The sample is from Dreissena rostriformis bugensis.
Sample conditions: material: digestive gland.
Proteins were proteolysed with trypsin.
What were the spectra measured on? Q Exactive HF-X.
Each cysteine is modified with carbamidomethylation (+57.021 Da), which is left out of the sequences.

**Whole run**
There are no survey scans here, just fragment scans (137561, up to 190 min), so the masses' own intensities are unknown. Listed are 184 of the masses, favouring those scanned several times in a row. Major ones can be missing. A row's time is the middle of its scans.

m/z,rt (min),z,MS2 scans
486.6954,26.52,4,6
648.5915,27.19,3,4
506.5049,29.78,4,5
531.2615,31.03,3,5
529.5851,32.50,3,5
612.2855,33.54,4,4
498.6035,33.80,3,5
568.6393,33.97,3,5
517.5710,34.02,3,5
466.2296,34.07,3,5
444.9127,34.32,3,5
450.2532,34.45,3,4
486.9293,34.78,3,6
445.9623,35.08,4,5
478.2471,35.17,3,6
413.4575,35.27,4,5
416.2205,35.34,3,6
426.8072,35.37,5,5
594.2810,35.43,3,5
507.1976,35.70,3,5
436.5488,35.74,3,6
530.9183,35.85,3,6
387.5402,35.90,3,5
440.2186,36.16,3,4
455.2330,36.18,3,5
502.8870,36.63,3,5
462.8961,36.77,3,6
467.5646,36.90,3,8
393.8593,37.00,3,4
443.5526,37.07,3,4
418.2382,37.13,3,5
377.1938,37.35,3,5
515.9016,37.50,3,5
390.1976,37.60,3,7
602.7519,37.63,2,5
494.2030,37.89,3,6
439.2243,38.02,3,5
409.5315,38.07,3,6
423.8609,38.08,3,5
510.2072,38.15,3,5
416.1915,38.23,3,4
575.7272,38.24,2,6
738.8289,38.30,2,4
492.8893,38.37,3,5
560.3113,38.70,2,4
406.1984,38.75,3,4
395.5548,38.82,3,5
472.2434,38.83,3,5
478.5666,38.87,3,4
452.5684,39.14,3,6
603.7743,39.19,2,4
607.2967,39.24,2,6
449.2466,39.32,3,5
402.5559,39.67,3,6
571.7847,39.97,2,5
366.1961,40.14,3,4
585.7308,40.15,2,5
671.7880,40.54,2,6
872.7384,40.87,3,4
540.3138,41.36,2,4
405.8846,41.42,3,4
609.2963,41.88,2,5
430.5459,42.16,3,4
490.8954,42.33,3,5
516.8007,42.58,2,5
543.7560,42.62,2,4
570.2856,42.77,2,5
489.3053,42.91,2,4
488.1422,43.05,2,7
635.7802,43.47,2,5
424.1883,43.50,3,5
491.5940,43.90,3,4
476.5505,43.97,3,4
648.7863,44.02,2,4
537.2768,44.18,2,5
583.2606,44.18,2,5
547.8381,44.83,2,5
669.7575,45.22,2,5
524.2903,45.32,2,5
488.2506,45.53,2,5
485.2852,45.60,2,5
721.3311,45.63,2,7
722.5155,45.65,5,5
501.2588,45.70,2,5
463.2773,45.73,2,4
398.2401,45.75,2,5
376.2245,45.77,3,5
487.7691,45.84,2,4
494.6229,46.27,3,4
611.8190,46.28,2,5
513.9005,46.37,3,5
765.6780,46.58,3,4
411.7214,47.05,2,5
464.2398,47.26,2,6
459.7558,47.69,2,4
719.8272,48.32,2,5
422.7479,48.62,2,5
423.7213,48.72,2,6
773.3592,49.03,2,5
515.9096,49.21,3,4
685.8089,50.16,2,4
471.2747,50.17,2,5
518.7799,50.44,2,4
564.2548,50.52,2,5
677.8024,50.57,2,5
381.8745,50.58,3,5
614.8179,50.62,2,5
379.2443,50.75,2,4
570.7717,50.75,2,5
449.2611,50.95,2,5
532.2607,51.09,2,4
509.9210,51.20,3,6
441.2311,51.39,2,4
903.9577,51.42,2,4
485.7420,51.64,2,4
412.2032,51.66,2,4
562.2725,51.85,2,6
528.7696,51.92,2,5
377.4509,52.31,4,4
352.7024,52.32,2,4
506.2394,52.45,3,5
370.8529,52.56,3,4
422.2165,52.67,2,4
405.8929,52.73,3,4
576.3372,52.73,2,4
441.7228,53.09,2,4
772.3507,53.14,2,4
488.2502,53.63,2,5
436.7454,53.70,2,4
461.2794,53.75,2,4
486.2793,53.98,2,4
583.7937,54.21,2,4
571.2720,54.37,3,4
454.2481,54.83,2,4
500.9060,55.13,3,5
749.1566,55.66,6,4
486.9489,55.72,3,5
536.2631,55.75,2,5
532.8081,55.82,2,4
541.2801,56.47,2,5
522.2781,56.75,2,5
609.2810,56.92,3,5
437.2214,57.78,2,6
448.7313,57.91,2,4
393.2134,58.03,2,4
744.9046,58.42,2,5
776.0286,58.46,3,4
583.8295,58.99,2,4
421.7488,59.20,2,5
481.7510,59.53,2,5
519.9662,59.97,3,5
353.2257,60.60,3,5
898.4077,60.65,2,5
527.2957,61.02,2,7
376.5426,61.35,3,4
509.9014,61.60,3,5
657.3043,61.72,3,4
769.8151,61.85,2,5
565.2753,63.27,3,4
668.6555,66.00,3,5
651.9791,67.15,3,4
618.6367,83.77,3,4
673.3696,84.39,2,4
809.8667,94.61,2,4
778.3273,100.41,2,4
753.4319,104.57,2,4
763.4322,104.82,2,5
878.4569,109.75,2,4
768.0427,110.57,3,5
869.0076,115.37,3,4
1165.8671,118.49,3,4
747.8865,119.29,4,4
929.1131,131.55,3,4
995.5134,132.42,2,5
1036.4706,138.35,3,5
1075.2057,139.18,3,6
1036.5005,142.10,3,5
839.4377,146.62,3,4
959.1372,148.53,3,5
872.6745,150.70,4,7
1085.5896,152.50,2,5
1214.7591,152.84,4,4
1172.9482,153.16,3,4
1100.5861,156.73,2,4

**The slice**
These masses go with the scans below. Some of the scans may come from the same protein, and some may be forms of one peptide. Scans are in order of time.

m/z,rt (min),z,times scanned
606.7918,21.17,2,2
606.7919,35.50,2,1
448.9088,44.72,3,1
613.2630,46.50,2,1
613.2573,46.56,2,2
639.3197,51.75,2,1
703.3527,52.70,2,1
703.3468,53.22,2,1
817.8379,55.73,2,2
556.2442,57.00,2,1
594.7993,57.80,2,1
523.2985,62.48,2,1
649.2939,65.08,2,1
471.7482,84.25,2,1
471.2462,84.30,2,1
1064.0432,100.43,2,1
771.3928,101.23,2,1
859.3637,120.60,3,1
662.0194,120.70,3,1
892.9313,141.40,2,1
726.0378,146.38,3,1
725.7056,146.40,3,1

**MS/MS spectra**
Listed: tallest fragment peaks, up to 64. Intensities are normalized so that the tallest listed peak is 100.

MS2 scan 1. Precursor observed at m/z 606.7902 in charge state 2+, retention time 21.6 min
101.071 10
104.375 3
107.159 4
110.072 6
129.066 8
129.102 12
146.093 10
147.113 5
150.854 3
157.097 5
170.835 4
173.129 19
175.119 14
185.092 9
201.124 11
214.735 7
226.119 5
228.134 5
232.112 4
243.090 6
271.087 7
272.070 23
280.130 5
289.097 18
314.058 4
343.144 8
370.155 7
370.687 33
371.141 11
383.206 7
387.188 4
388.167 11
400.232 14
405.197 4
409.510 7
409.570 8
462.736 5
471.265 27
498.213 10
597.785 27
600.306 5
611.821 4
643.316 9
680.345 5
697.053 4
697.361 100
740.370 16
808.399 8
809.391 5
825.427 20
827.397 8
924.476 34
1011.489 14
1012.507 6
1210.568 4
Peak labels: 101.071 a1, 175.119 y1, 226.119 int(QP), 228.134 int(VQ), 271.087 b2-H2O, 272.070 b2-NH3, 289.097 b2, 370.155 b3-H2O, 371.141 b3-NH3, 383.206 y3-NH3, 388.167 b3, 400.232 y3, 471.265 y4, 498.213 b4-H2O, 597.785 precursor-H2O++, 600.306 y5, 680.345 y6-NH3, 697.361 y6, 808.399 y7-NH3, 825.427 y7, 924.476 y8
Rank 1: QCVQPEAPQR
Confidence: 0.99
From: Nidogen (DPMN_084882, A0A9D3YFC8, Dreissena polymorpha)

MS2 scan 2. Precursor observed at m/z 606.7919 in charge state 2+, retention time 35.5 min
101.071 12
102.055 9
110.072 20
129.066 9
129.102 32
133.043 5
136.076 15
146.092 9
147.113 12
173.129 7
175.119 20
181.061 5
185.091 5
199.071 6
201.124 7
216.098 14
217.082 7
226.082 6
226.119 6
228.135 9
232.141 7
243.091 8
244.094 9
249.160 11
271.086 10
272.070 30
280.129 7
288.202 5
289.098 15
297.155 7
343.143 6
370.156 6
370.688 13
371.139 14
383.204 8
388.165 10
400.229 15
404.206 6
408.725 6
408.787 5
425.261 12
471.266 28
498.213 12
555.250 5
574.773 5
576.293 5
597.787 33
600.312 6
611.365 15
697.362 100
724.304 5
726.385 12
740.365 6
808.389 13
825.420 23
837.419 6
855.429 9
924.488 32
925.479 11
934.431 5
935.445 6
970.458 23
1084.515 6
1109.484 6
Same precursor as scan 1, but 14 min later. The peaks in common include that scan's b3, y1, y3, y4, y5, y6, y7 and y8.
Peak labels: 101.071 a1, 102.055 immonium E, 133.043 immonium C(cam), 175.119 y1, 226.119 int(QP), 228.135 int(VQ), 271.086 b2-H2O, 272.070 b2-NH3, 289.098 b2, 297.155 int(APQ), 370.156 b3-H2O, 371.139 b3-NH3, 383.204 y3-NH3, 388.165 b3, 400.229 y3, 404.206 y7-H2O++, 471.266 y4, 498.213 b4-H2O, 597.787 precursor-H2O++, 600.312 y5, 697.362 y6, 724.304 b6-H2O, 808.389 y7-NH3, 825.420 y7, 924.488 y8, 1084.515 y9
Rank 1: QCVQPEAPQR
Confidence: 0.99
From: Nidogen (DPMN_084882, A0A9D3YFC8, Dreissena polymorpha)

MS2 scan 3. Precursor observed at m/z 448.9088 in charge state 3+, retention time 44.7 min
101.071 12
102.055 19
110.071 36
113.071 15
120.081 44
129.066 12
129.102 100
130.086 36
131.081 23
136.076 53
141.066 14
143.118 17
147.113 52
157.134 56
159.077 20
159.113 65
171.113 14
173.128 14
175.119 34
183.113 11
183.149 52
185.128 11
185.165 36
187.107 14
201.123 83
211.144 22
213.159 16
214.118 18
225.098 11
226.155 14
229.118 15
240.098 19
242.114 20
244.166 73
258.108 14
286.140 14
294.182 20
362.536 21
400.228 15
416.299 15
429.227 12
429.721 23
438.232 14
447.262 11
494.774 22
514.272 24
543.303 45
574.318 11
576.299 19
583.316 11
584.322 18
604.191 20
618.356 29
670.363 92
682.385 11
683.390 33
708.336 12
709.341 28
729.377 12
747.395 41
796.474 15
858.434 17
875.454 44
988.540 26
Peak labels: 101.071 immonium Q, 102.055 immonium E, 129.102 y1-H2O, 130.086 y1-NH3, 131.081 a2, 141.066 b2-H2O, 147.113 y1, 159.077 b2, 242.114 b3-H2O, 362.536 y9+++, 416.299 y3, 429.227 y7-H2O++, 429.721 y7-NH3++, 438.232 y7++, 494.774 y8++, 543.303 y9++, 618.356 y5, 747.395 y6, 858.434 y7-NH3, 875.454 y7, 988.540 y8
Rank 1: GTTPLQESDRIK
Confidence: 0.99
From: Ig-like domain-containing protein (DPMN_000996, A0A9D4RSI9, Dreissena polymorpha)

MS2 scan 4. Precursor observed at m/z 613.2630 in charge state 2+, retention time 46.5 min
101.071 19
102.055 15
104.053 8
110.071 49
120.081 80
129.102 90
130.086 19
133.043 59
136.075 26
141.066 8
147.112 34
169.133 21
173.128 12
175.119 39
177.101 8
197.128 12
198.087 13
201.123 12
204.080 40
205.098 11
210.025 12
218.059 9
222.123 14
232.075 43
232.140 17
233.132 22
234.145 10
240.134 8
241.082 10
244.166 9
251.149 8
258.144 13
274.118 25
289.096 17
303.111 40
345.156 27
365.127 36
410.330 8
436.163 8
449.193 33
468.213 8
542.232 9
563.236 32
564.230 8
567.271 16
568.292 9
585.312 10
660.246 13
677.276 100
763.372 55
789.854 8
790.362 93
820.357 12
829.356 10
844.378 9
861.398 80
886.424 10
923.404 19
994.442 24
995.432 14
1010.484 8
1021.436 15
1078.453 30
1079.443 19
Peak labels: 120.081 immonium F, 133.043 immonium C(cam), 175.119 y1, 177.101 a2, 205.098 b2, 289.096 int(GCA), 365.127 b3, 436.163 b4, 449.193 y4, 563.236 y5, 660.246 y6-NH3, 677.276 y6, 790.362 y7, 844.378 y8-NH3, 861.398 y8, 1021.436 y9, 1078.453 y10
Rank 1: FGCALNNGGCR
Confidence: 0.99
From: Nidogen (DPMN_084882, A0A9D3YFC8, Dreissena polymorpha)

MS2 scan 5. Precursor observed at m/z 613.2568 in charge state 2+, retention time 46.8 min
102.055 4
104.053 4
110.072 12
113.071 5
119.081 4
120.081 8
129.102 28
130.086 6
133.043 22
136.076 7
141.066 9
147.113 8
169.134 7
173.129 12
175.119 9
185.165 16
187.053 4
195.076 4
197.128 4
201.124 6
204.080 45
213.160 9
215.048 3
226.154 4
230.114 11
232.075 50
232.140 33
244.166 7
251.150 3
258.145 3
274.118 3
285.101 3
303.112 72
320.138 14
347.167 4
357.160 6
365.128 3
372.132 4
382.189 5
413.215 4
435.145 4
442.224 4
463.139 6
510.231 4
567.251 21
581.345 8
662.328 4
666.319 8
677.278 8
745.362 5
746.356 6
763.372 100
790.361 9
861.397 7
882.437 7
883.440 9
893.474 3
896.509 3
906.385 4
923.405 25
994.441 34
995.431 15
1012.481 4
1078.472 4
Same precursor as scan 4 and at about the same time. Shared peaks include that scan's b3, y1, y6, y7 and y8.
Peak labels: 120.081 immonium F, 133.043 immonium C(cam), 175.119 y1, 365.128 b3, 677.278 y6, 790.361 y7, 861.397 y8
Rank 1: FGCALNNGGCR
Confidence: 0.90
From: Nidogen (DPMN_084882, A0A9D3YFC8, Dreissena polymorpha)

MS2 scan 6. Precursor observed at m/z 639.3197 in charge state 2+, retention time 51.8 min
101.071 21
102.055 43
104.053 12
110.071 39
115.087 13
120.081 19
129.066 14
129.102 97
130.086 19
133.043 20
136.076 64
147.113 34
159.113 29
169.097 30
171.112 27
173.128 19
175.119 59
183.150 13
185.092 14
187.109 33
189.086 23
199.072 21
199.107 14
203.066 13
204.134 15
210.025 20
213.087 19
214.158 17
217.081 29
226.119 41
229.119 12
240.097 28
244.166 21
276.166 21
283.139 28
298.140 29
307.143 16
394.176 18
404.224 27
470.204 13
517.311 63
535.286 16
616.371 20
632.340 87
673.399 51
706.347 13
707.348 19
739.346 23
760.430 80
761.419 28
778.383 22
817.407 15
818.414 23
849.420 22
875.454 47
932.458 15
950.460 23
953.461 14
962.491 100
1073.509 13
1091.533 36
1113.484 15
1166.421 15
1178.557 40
Peak labels: 101.071 immonium Q, 102.055 immonium E, 159.113 a2, 169.097 b2-H2O, 175.119 y1, 187.109 b2, 276.166 y2, 298.140 b3-H2O, 404.224 y3, 517.311 y4, 616.371 y5, 673.399 y6, 760.430 y7, 875.454 y8, 962.491 y9, 1073.509 y10-H2O, 1091.533 y10, 1178.557 y11
Rank 1: VSESDSGVLQTR
Confidence: 0.99
From: Ubiquitin-like-conjugating enzyme ATG3 (DPMN_142041, A0A9D4GAJ9, Dreissena polymorpha)

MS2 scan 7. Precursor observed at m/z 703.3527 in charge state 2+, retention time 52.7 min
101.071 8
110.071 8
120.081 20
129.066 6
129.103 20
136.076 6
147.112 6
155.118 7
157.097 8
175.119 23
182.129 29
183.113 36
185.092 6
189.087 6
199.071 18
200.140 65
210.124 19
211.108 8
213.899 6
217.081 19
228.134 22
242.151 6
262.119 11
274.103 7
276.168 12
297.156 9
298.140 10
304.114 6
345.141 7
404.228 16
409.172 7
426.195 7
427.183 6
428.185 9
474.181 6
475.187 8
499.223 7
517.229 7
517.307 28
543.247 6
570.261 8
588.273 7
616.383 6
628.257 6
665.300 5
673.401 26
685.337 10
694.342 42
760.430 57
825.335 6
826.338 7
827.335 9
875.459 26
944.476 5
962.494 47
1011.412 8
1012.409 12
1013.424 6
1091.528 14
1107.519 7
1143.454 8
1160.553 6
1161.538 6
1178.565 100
Against scan 6, this peptide measures about 128.07 Da heavier. Recurring here: scan 6's y4, y5, y6, y7, y8, y9, y10 and y11.
Peak labels: 101.071 a1, 129.103 int(GV-CO), 157.097 int(GV), 175.119 y1, 189.087 int(SE-CO), 199.071 int(SE-H2O), 200.140 a2, 210.124 b2-H2O, 211.108 b2-NH3, 217.081 int(SE), 228.134 b2, 242.151 int(LQ), 276.168 y2, 297.156 b3-H2O, 298.140 b3-NH3, 304.114 int(SES), 404.228 y3, 426.195 b4-H2O, 427.183 b4-NH3, 517.307 y4, 616.383 y5, 628.257 b6-H2O, 673.401 y6, 694.342 precursor-H2O++, 760.430 y7, 875.459 y8, 944.476 y9-H2O, 962.494 y9, 1091.528 y10, 1160.553 y11-H2O, 1161.538 y11-NH3, 1178.565 y11
Rank 1: QVSESDSGVLQTR
Confidence: 0.99
From: Ubiquitin-like-conjugating enzyme ATG3 (DPMN_142041, A0A9D4GAJ9, Dreissena polymorpha)

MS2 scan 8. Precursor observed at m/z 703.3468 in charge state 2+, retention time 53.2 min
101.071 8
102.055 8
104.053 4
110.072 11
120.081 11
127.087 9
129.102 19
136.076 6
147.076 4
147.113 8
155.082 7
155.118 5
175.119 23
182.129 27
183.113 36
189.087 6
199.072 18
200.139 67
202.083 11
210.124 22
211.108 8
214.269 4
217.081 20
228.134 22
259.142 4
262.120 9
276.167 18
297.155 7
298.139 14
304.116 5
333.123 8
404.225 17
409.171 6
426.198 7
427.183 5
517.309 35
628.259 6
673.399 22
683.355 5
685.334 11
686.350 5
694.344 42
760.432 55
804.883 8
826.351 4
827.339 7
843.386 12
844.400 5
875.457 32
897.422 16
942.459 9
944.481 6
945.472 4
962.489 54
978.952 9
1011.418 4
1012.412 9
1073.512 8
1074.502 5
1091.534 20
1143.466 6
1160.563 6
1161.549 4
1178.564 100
Same precursor as scan 7. The peaks in common include scan 7's y3, y4, y6, y7, y8, y9, y10 and y11.
Peak labels: 101.071 a1, 102.055 immonium E, 175.119 y1, 189.087 int(SE-CO), 199.072 int(SE-H2O), 200.139 a2, 210.124 b2-H2O, 211.108 b2-NH3, 217.081 int(SE), 228.134 b2, 259.142 y2-NH3, 276.167 y2, 297.155 b3-H2O, 298.139 b3-NH3, 304.116 int(SES), 404.225 y3, 426.198 b4-H2O, 427.183 b4-NH3, 517.309 y4, 628.259 b6-H2O, 673.399 y6, 694.344 precursor-H2O++, 760.432 y7, 875.457 y8, 944.481 y9-H2O, 945.472 y9-NH3, 962.489 y9, 1073.512 y10-H2O, 1074.502 y10-NH3, 1091.534 y10, 1160.563 y11-H2O, 1178.564 y11
Rank 1: QVSESDSGVLQTR
Confidence: 0.99
From: Ubiquitin-like-conjugating enzyme ATG3 (DPMN_142041, A0A9D4GAJ9, Dreissena polymorpha)

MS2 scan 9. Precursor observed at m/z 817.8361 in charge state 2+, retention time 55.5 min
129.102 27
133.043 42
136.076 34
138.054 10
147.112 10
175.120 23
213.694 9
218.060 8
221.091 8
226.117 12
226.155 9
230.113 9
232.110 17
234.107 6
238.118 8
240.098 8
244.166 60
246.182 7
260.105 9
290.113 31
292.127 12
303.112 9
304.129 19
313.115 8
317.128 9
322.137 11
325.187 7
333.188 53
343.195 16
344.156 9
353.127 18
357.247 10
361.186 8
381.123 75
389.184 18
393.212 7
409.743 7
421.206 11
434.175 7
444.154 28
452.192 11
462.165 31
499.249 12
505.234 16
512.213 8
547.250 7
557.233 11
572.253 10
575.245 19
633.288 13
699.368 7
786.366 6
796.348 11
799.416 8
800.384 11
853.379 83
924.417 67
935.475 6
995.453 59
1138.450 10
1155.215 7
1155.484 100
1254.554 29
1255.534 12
Peak labels: 133.043 immonium C(cam), 136.076 immonium Y, 175.120 y1, 218.060 int(GC), 221.091 b2, 232.110 int(CV-CO), 260.105 int(CV), 292.127 int(YQ), 303.112 int(CAA), 317.128 int(GCV), 333.188 y3, 353.127 a3, 381.123 b3, 505.234 y5, 633.288 y6, 853.379 y8, 924.417 y9, 995.453 y10, 1138.450 y11-NH3, 1155.484 y11, 1254.554 y12
Rank 1: YGCVCAAGYQGDGTR
Confidence: 0.99
From: Nidogen (DPMN_084882, A0A9D3YFC8, Dreissena polymorpha)

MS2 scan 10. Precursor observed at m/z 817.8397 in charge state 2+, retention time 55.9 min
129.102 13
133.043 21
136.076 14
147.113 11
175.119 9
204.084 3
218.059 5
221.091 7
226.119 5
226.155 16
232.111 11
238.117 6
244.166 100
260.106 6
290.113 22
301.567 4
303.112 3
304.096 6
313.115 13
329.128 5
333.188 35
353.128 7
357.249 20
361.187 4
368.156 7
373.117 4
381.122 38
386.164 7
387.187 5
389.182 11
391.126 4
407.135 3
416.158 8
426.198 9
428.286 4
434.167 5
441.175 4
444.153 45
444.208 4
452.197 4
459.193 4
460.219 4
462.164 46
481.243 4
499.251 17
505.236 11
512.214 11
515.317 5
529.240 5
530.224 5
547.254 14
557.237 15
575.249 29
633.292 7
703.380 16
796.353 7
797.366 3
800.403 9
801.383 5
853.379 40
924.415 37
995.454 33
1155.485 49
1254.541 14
The same precursor as scan 9 and at about the same time. Recurring here: that scan's y3, y5, y6, y8, y9, y10, y11 and y12.
Peak labels: 133.043 immonium C(cam), 136.076 immonium Y, 175.119 y1, 221.091 b2, 303.112 int(CAA), 333.188 y3, 353.128 a3, 381.122 b3, 505.236 y5, 633.292 y6, 796.353 y7, 853.379 y8, 924.415 y9, 995.454 y10, 1155.485 y11, 1254.541 y12
Rank 1: YGCVCAAGYQGDGTR
Confidence: 0.99
From: Nidogen (DPMN_084882, A0A9D3YFC8, Dreissena polymorpha)

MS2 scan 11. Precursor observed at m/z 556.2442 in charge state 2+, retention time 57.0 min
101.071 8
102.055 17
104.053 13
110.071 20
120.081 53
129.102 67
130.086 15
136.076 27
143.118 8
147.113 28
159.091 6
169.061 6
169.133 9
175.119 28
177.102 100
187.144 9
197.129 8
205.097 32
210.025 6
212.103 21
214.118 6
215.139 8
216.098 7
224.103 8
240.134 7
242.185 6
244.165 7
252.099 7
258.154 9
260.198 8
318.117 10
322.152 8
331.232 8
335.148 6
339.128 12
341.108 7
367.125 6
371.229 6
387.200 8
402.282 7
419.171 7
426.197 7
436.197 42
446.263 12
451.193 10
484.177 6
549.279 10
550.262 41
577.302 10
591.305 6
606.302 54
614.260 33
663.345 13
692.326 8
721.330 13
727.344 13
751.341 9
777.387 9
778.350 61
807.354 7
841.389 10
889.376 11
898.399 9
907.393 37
Peak labels: 102.055 immonium E, 120.081 immonium F, 175.119 y1, 177.102 a2, 187.144 int(IT-CO), 197.129 int(IT-H2O), 205.097 b2, 215.139 int(IT), 335.148 y2, 419.171 y3-NH3, 436.197 y3, 549.279 y4, 606.302 y5, 721.330 y6, 778.350 y7, 889.376 y8-H2O, 907.393 y8
Rank 1: GFEGDGITCR
Confidence: 0.99
From: Nidogen (DPMN_084882, A0A9D3YFC8, Dreissena polymorpha)
Looks chimeric with: DGPNIYEM[Oxidation]R, 2+, precursor 555.75. Ions: 322.152 y2, 451.193 y3, 614.260 y4, 727.344 y5, 841.389 y6

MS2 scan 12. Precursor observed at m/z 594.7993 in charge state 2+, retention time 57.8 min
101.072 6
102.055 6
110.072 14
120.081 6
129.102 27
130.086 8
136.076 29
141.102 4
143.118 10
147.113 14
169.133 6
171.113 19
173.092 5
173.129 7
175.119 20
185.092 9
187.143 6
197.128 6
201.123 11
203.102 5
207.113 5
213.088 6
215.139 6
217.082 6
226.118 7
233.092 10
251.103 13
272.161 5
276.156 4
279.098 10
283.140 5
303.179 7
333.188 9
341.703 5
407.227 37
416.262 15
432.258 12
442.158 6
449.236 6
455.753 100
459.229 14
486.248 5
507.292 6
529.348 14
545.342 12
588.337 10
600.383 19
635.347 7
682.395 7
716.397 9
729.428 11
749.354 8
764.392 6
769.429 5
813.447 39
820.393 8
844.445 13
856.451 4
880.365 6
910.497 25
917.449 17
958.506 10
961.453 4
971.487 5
Peak labels: 101.072 immonium Q, 102.055 a1, 175.119 y1, 203.102 a2, 213.088 b2-H2O, 303.179 y2, 416.262 y3, 442.158 b4-H2O, 529.348 y4, 600.383 y5, 729.428 y6, 844.445 y7, 958.506 y8
Rank 1: ETNDEALLQR
Confidence: 0.99
From: Nidogen (DPMN_084882, A0A9D3YFC8, Dreissena polymorpha)

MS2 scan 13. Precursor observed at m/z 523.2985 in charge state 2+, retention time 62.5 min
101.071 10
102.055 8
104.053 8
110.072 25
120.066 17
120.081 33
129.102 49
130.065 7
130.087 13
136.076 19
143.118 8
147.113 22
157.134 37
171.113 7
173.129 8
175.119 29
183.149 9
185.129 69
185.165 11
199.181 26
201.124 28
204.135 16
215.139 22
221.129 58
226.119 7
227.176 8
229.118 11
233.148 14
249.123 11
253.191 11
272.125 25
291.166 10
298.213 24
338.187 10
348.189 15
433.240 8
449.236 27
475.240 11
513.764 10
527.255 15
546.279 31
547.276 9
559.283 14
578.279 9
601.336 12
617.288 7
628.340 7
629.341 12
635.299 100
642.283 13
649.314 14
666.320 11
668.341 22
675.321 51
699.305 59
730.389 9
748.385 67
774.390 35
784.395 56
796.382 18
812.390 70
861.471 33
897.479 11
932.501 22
Peak labels: 102.055 immonium E, 129.102 y1-H2O, 130.087 y1-NH3, 147.113 y1, 157.134 a2, 185.129 b2, 204.135 y2, 298.213 b3, 449.236 y5, 578.279 y6, 617.288 y7-H2O, 635.299 y7, 748.385 y8, 861.471 y9, 932.501 y10
Rank 1: IAILGESGTGK
Confidence: 0.95
From: IRG-type G domain-containing protein (DPMN_044842, A0A9D4D596, Dreissena polymorpha)

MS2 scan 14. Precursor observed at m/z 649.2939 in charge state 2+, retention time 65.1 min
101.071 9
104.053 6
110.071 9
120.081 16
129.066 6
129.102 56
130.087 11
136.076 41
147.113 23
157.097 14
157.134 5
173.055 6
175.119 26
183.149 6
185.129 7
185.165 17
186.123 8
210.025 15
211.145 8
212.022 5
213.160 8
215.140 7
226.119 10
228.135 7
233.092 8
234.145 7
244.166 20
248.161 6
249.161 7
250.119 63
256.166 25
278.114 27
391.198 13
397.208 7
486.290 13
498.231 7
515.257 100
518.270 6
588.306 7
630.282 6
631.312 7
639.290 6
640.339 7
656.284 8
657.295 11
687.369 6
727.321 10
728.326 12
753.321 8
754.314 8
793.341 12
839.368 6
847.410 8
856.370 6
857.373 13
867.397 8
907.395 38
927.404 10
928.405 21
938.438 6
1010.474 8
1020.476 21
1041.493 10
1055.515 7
Peak labels: 136.076 immonium Y, 175.119 y1, 250.119 a2, 278.114 b2, 391.198 b3, 498.231 y4-NH3, 515.257 y4, 630.282 y5, 793.341 y6, 907.395 y7, 1020.476 y8
Rank 1: NYINYDPNER
Confidence: 0.95
From: Nidogen (DPMN_084882, A0A9D3YFC8, Dreissena polymorpha)

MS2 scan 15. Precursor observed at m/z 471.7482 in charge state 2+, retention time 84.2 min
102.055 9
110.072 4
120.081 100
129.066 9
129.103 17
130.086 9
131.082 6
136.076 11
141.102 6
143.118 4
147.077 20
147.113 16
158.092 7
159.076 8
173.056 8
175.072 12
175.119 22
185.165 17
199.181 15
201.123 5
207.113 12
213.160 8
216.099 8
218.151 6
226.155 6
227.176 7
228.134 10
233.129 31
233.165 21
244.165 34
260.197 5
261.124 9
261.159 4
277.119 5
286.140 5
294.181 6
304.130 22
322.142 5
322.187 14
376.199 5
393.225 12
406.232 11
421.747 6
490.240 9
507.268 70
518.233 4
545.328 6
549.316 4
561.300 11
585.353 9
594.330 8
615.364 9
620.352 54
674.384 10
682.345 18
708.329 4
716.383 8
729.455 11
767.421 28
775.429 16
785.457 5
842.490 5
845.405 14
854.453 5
Peak labels: 120.081 immonium F, 147.077 a2, 158.092 y1-NH3, 175.072 b2, 175.119 y1, 228.134 int(IN), 233.165 int(FI-CO), 261.159 int(FI), 304.130 b3-H2O, 322.142 b3, 322.187 y2, 376.199 y3-NH3, 393.225 y3, 490.240 y4-NH3, 507.268 y4, 620.352 y5, 767.421 y6, 854.453 y7
Rank 1: SSFINAFR at M+1
Confidence: 0.99
From: a variant or close relative of IRG-type G domain-containing protein (DPMN_044842, A0A9D4D596, Dreissena polymorpha)

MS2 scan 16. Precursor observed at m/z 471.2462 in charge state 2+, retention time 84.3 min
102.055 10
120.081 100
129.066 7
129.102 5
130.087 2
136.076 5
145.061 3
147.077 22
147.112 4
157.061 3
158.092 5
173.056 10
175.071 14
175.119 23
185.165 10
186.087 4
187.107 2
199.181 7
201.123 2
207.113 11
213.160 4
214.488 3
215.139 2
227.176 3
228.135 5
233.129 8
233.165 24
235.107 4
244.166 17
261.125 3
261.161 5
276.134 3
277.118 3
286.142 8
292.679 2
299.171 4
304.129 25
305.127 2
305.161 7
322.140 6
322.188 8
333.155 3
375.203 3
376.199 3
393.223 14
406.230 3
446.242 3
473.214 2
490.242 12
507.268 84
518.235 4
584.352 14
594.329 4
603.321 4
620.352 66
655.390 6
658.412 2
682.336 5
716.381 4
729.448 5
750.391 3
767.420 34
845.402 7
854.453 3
Peak labels: 120.081 immonium F, 147.077 a2, 157.061 b2-H2O, 158.092 y1-NH3, 175.071 b2, 175.119 y1, 186.087 int(NA), 207.113 int(SF-CO), 228.135 int(IN), 233.165 int(FI-CO), 235.107 int(SF), 261.161 int(FI), 299.171 int(INA), 304.129 b3-H2O, 305.161 y2-NH3, 322.140 b3, 322.188 y2, 333.155 int(NAF), 375.203 int(FIN), 376.199 y3-NH3, 393.223 y3, 446.242 int(FINA), 490.242 y4-NH3, 507.268 y4, 603.321 y5-NH3, 620.352 y5, 750.391 y6-NH3, 767.420 y6, 854.453 y7
Rank 1: SSFINAFR
Confidence: 0.99
From: a variant or close relative of IRG-type G domain-containing protein (DPMN_044842, A0A9D4D596, Dreissena polymorpha)

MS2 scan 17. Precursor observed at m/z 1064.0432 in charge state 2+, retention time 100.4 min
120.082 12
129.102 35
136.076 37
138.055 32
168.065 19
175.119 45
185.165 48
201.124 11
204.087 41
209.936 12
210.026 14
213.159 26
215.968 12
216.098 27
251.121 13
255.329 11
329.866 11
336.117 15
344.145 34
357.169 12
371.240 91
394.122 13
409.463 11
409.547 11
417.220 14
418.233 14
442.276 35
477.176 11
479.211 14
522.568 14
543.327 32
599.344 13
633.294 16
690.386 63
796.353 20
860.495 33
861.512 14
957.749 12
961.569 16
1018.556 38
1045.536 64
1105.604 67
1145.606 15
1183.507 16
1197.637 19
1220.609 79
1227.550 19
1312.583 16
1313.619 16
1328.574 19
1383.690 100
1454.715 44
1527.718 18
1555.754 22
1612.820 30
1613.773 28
Peak labels: 120.082 immonium F, 136.076 immonium Y, 175.119 y1, 185.165 a2, 213.159 b2, 216.098 int(TN), 371.240 y3, 442.276 y4, 543.327 y5, 690.386 y6, 860.495 y8, 1018.556 y10, 1105.604 y11, 1220.609 y12, 1383.690 y13, 1454.715 y14, 1555.754 y15, 1612.820 y16
Rank 1: VITNSGTAYDSGTGIFTAPVR
Confidence: 0.99
From: C1q domain-containing protein (DPMN_061837, A0A9D4C8P1, Dreissena polymorpha)

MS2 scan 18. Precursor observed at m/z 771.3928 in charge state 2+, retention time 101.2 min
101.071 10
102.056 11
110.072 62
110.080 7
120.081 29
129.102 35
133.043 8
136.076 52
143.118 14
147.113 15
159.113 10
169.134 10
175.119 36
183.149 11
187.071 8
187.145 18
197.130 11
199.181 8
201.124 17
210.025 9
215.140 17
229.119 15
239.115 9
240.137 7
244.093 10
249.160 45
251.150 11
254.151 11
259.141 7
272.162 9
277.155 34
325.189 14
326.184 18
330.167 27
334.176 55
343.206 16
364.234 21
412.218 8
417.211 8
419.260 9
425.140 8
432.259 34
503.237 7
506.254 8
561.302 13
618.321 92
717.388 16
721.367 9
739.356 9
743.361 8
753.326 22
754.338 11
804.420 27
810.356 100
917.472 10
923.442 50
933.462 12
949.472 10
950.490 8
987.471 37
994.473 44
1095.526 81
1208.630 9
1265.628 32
Peak labels: 133.043 immonium C(cam), 136.076 immonium Y, 175.119 y1, 187.145 int(IT-CO), 197.130 int(IT-H2O), 215.140 int(IT), 249.160 a2, 254.151 int(GIT-H2O), 259.141 b2-H2O, 272.162 int(GIT), 277.155 b2, 326.184 y3-NH3, 334.176 b3, 343.206 y3, 503.237 y4, 753.326 y6, 810.356 y7, 923.442 y8, 994.473 y9, 1095.526 y10, 1265.628 y12
Rank 1: LYGITAIGSYCPAR
Confidence: 0.99
From: Nidogen (DPMN_084882, A0A9D3YFC8, Dreissena polymorpha)

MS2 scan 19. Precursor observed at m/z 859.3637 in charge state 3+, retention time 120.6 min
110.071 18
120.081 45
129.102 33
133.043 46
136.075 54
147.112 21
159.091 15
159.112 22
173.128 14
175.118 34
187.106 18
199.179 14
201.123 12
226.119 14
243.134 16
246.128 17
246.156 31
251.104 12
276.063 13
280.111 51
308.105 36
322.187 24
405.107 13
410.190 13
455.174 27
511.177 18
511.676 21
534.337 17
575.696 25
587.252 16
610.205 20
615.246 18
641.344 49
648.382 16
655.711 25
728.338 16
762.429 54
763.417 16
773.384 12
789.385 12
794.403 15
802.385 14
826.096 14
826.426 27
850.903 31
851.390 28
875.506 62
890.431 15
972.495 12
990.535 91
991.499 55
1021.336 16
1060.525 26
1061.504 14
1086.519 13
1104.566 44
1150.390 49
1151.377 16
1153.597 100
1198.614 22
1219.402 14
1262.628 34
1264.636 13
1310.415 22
Peak labels: 120.081 immonium F, 133.043 a1, 136.075 immonium Y, 175.118 y1, 276.063 b2, 322.187 y2, 405.107 b3, 511.177 b8++, 511.676 b8++ M+1, 534.337 y4, 575.696 b9++, 648.382 y5, 655.711 b10++, 762.429 y6, 875.506 y7, 990.535 y8, 1021.336 b8, 1150.390 b9, 1153.597 y9, 1310.415 b10
Rank 1: CDECDRNAECIYDINNLVFR
Confidence: 0.90
From: Nidogen (DPMN_084882, A0A9D3YFC8, Dreissena polymorpha)

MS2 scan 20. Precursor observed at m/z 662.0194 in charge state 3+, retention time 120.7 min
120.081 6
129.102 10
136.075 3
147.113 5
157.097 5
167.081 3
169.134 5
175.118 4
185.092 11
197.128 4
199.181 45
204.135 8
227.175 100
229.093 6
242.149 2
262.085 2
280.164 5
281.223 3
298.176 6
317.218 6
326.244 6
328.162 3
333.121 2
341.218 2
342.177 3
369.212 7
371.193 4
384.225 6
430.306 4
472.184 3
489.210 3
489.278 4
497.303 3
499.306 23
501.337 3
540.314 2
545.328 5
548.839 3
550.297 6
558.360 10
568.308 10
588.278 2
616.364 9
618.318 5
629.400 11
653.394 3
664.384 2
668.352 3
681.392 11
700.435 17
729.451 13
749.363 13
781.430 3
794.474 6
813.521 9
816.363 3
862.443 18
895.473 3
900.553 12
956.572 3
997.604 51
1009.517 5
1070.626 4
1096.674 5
Peak labels: 120.081 immonium F, 175.118 y1, 489.278 y4, 618.318 y5, 668.352 b6, 749.363 y6, 781.430 b7, 862.443 y7, 895.473 b8, 1009.517 b9
Rank 1: FLGHNVLNNILMETNVR
Confidence: 0.90
From: Nidogen (DPMN_084882, A0A9D3YFC8, Dreissena polymorpha)
Looks chimeric with: ILVPSIAAGAIIGK, 2+, precursor 661.92. Ions: 147.113 y1, 204.135 y2, 227.175 b2, 317.218 y3, 326.244 b3, 501.337 y5, 558.360 y6, 629.400 y7, 700.435 y8, 813.521 y9, 900.553 y10, 997.604 y11, 1096.674 y12

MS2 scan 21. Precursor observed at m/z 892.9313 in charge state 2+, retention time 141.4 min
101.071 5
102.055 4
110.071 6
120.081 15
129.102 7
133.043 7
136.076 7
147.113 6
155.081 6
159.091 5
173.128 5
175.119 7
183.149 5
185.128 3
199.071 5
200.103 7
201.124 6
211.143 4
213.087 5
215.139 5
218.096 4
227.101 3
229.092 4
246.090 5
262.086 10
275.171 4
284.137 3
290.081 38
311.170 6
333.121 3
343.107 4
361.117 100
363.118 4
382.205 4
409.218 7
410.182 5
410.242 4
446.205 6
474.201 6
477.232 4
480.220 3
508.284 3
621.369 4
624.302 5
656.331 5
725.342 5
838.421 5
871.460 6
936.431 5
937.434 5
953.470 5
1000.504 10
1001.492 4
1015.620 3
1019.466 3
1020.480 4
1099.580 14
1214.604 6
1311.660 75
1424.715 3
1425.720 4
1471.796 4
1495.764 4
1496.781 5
Peak labels: 102.055 immonium E, 120.081 immonium F, 133.043 a1, 136.076 immonium Y, 175.119 y1, 183.149 int(LP-CO), 185.128 int(AL), 211.143 int(LP), 213.087 int(PD), 262.086 a2, 290.081 b2, 333.121 a3, 343.107 b3-H2O, 361.117 b3, 409.218 y3, 446.205 a4, 474.201 b4, 508.284 y4, 621.369 y5, 656.331 y11++, 871.460 y7, 1000.504 y8, 1099.580 y9, 1214.604 y10, 1311.660 y11, 1495.764 y13
Rank 1: CEALPDVESYLVFSR
Confidence: 0.99
From: Nidogen (DPMN_084882, A0A9D3YFC8, Dreissena polymorpha)

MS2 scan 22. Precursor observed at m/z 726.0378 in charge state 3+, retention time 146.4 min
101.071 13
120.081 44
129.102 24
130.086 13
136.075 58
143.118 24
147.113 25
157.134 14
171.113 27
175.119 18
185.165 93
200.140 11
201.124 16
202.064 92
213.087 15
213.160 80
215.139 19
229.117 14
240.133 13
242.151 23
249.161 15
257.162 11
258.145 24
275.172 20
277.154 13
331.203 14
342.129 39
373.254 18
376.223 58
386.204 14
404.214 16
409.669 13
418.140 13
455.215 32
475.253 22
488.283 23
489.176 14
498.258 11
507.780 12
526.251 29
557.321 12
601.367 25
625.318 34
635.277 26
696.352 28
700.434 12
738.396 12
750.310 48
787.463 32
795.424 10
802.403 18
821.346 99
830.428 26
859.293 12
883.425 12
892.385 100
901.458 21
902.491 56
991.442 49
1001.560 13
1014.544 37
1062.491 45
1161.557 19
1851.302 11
Peak labels: 101.071 immonium Q, 129.102 y1-H2O, 130.086 y1-NH3, 136.075 immonium Y, 143.118 int(AV-CO), 147.113 y1, 171.113 int(AV), 185.165 a2, 213.087 int(PD), 213.160 b2, 242.151 int(AVA), 249.161 int(LY-CO), 257.162 y2-H2O, 258.145 y2-NH3, 275.172 y2, 277.154 int(LY), 342.129 int(PDE), 376.223 b3, 386.204 y3-H2O, 404.214 y3, 418.140 int(AADC), 455.215 int(LPDE), 475.253 y4, 489.176 int(CAEQ), 526.251 int(PDELA), 625.318 int(PDELAV), 635.277 y5, 750.310 y6, 821.346 y7, 830.428 b7, 892.385 y8, 991.442 y9, 1014.544 b9, 1062.491 y10, 1161.557 y11
Rank 1: VLYLPDELAVAVAADCAEQK at M+1
Confidence: 0.99
From: Nidogen (DPMN_084882, A0A9D3YFC8, Dreissena polymorpha)

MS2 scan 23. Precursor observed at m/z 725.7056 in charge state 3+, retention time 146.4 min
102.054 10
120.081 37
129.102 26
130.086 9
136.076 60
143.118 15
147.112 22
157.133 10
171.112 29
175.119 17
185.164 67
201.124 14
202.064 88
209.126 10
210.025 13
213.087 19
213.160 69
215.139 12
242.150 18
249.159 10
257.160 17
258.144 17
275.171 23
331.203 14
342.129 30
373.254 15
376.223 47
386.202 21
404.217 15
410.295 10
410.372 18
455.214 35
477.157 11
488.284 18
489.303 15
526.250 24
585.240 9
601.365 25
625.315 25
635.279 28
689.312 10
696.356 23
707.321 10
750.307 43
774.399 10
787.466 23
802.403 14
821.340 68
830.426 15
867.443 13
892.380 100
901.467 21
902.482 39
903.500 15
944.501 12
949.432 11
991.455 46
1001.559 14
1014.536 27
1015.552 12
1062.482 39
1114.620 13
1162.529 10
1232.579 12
Peak labels: 102.054 immonium E, 129.102 y1-H2O, 130.086 y1-NH3, 136.076 immonium Y, 143.118 int(AV-CO), 147.112 y1, 171.112 int(AV), 185.164 a2, 213.087 int(PD), 213.160 b2, 242.150 int(AVA), 257.160 y2-H2O, 258.144 y2-NH3, 275.171 y2, 342.129 int(PDE), 376.223 b3, 386.202 y3-H2O, 404.217 y3, 455.214 int(LPDE), 489.303 b4, 526.250 int(PDELA), 625.315 int(PDELAV), 635.279 y5, 750.307 y6, 821.340 y7, 830.426 b7, 892.380 y8, 991.455 y9, 1014.536 b9, 1062.482 y10, 1232.579 y12
Rank 1: VLYLPDELAVAVAADCAEQK
Confidence: 0.99
From: Nidogen (DPMN_084882, A0A9D3YFC8, Dreissena polymorpha)

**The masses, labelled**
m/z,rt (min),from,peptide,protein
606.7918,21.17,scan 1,QCVQPEAPQR,Nidogen (A0A9D3YFC8)
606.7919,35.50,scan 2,QCVQPEAPQR,Nidogen (A0A9D3YFC8)
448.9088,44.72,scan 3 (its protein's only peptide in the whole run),GTTPLQESDRIK,Ig-like domain-containing protein (A0A9D4RSI9) (rests on one peptide)
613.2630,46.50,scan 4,FGCALNNGGCR,Nidogen (A0A9D3YFC8)
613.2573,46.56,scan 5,FGCALNNGGCR,Nidogen (A0A9D3YFC8)
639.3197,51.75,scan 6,VSESDSGVLQTR,Ubiquitin-like-conjugating enzyme ATG3 (A0A9D4GAJ9)
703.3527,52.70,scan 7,QVSESDSGVLQTR,Ubiquitin-like-conjugating enzyme ATG3 (A0A9D4GAJ9)
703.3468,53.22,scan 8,QVSESDSGVLQTR,Ubiquitin-like-conjugating enzyme ATG3 (A0A9D4GAJ9)
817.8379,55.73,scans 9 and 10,YGCVCAAGYQGDGTR,Nidogen (A0A9D3YFC8)
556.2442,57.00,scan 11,GFEGDGITCR,Nidogen (A0A9D3YFC8)
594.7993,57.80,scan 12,ETNDEALLQR,Nidogen (A0A9D3YFC8)
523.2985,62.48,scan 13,IAILGESGTGK,IRG-type G domain-containing protein (A0A9D4D596)
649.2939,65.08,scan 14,NYINYDPNER,Nidogen (A0A9D3YFC8)
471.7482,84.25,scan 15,SSFINAFR at M+1,a variant or close relative of IRG-type G domain-containing protein (A0A9D4D596)
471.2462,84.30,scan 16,SSFINAFR,a variant or close relative of IRG-type G domain-containing protein (A0A9D4D596)
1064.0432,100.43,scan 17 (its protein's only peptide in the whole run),VITNSGTAYDSGTGIFTAPVR,C1q domain-containing protein (A0A9D4C8P1) (rests on one peptide)
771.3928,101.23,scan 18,LYGITAIGSYCPAR,Nidogen (A0A9D3YFC8)
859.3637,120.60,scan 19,CDECDRNAECIYDINNLVFR,Nidogen (A0A9D3YFC8)
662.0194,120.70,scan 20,FLGHNVLNNILMETNVR,Nidogen (A0A9D3YFC8)
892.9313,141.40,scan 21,CEALPDVESYLVFSR,Nidogen (A0A9D3YFC8)
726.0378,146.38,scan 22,VLYLPDELAVAVAADCAEQK at M+1,Nidogen (A0A9D3YFC8)
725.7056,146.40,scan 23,VLYLPDELAVAVAADCAEQK,Nidogen (A0A9D3YFC8)

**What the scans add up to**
- Scans 1, 2, 4, 5, 9, 10, 11, 12, 14, 18, 19, 20, 21, 22 and 23: 11 peptides of Nidogen (DPMN_084882, A0A9D3YFC8, Dreissena polymorpha). These scans cover residues 1-10, 198-207, 305-321, 399-408, 596-615, 658-672, 791-800, 841-855, 876-895, 1104-1117 and 1123-1133 of its 1168 residues.
- Scans 6, 7 and 8: 2 peptides of Ubiquitin-like-conjugating enzyme ATG3 (DPMN_142041, A0A9D4GAJ9, Dreissena polymorpha). These scans cover residues 185-197 of its 313 residues.
- Scans 13, 15 and 16: 2 peptides of IRG-type G domain-containing protein (DPMN_044842, A0A9D4D596, Dreissena polymorpha) or of its close relatives.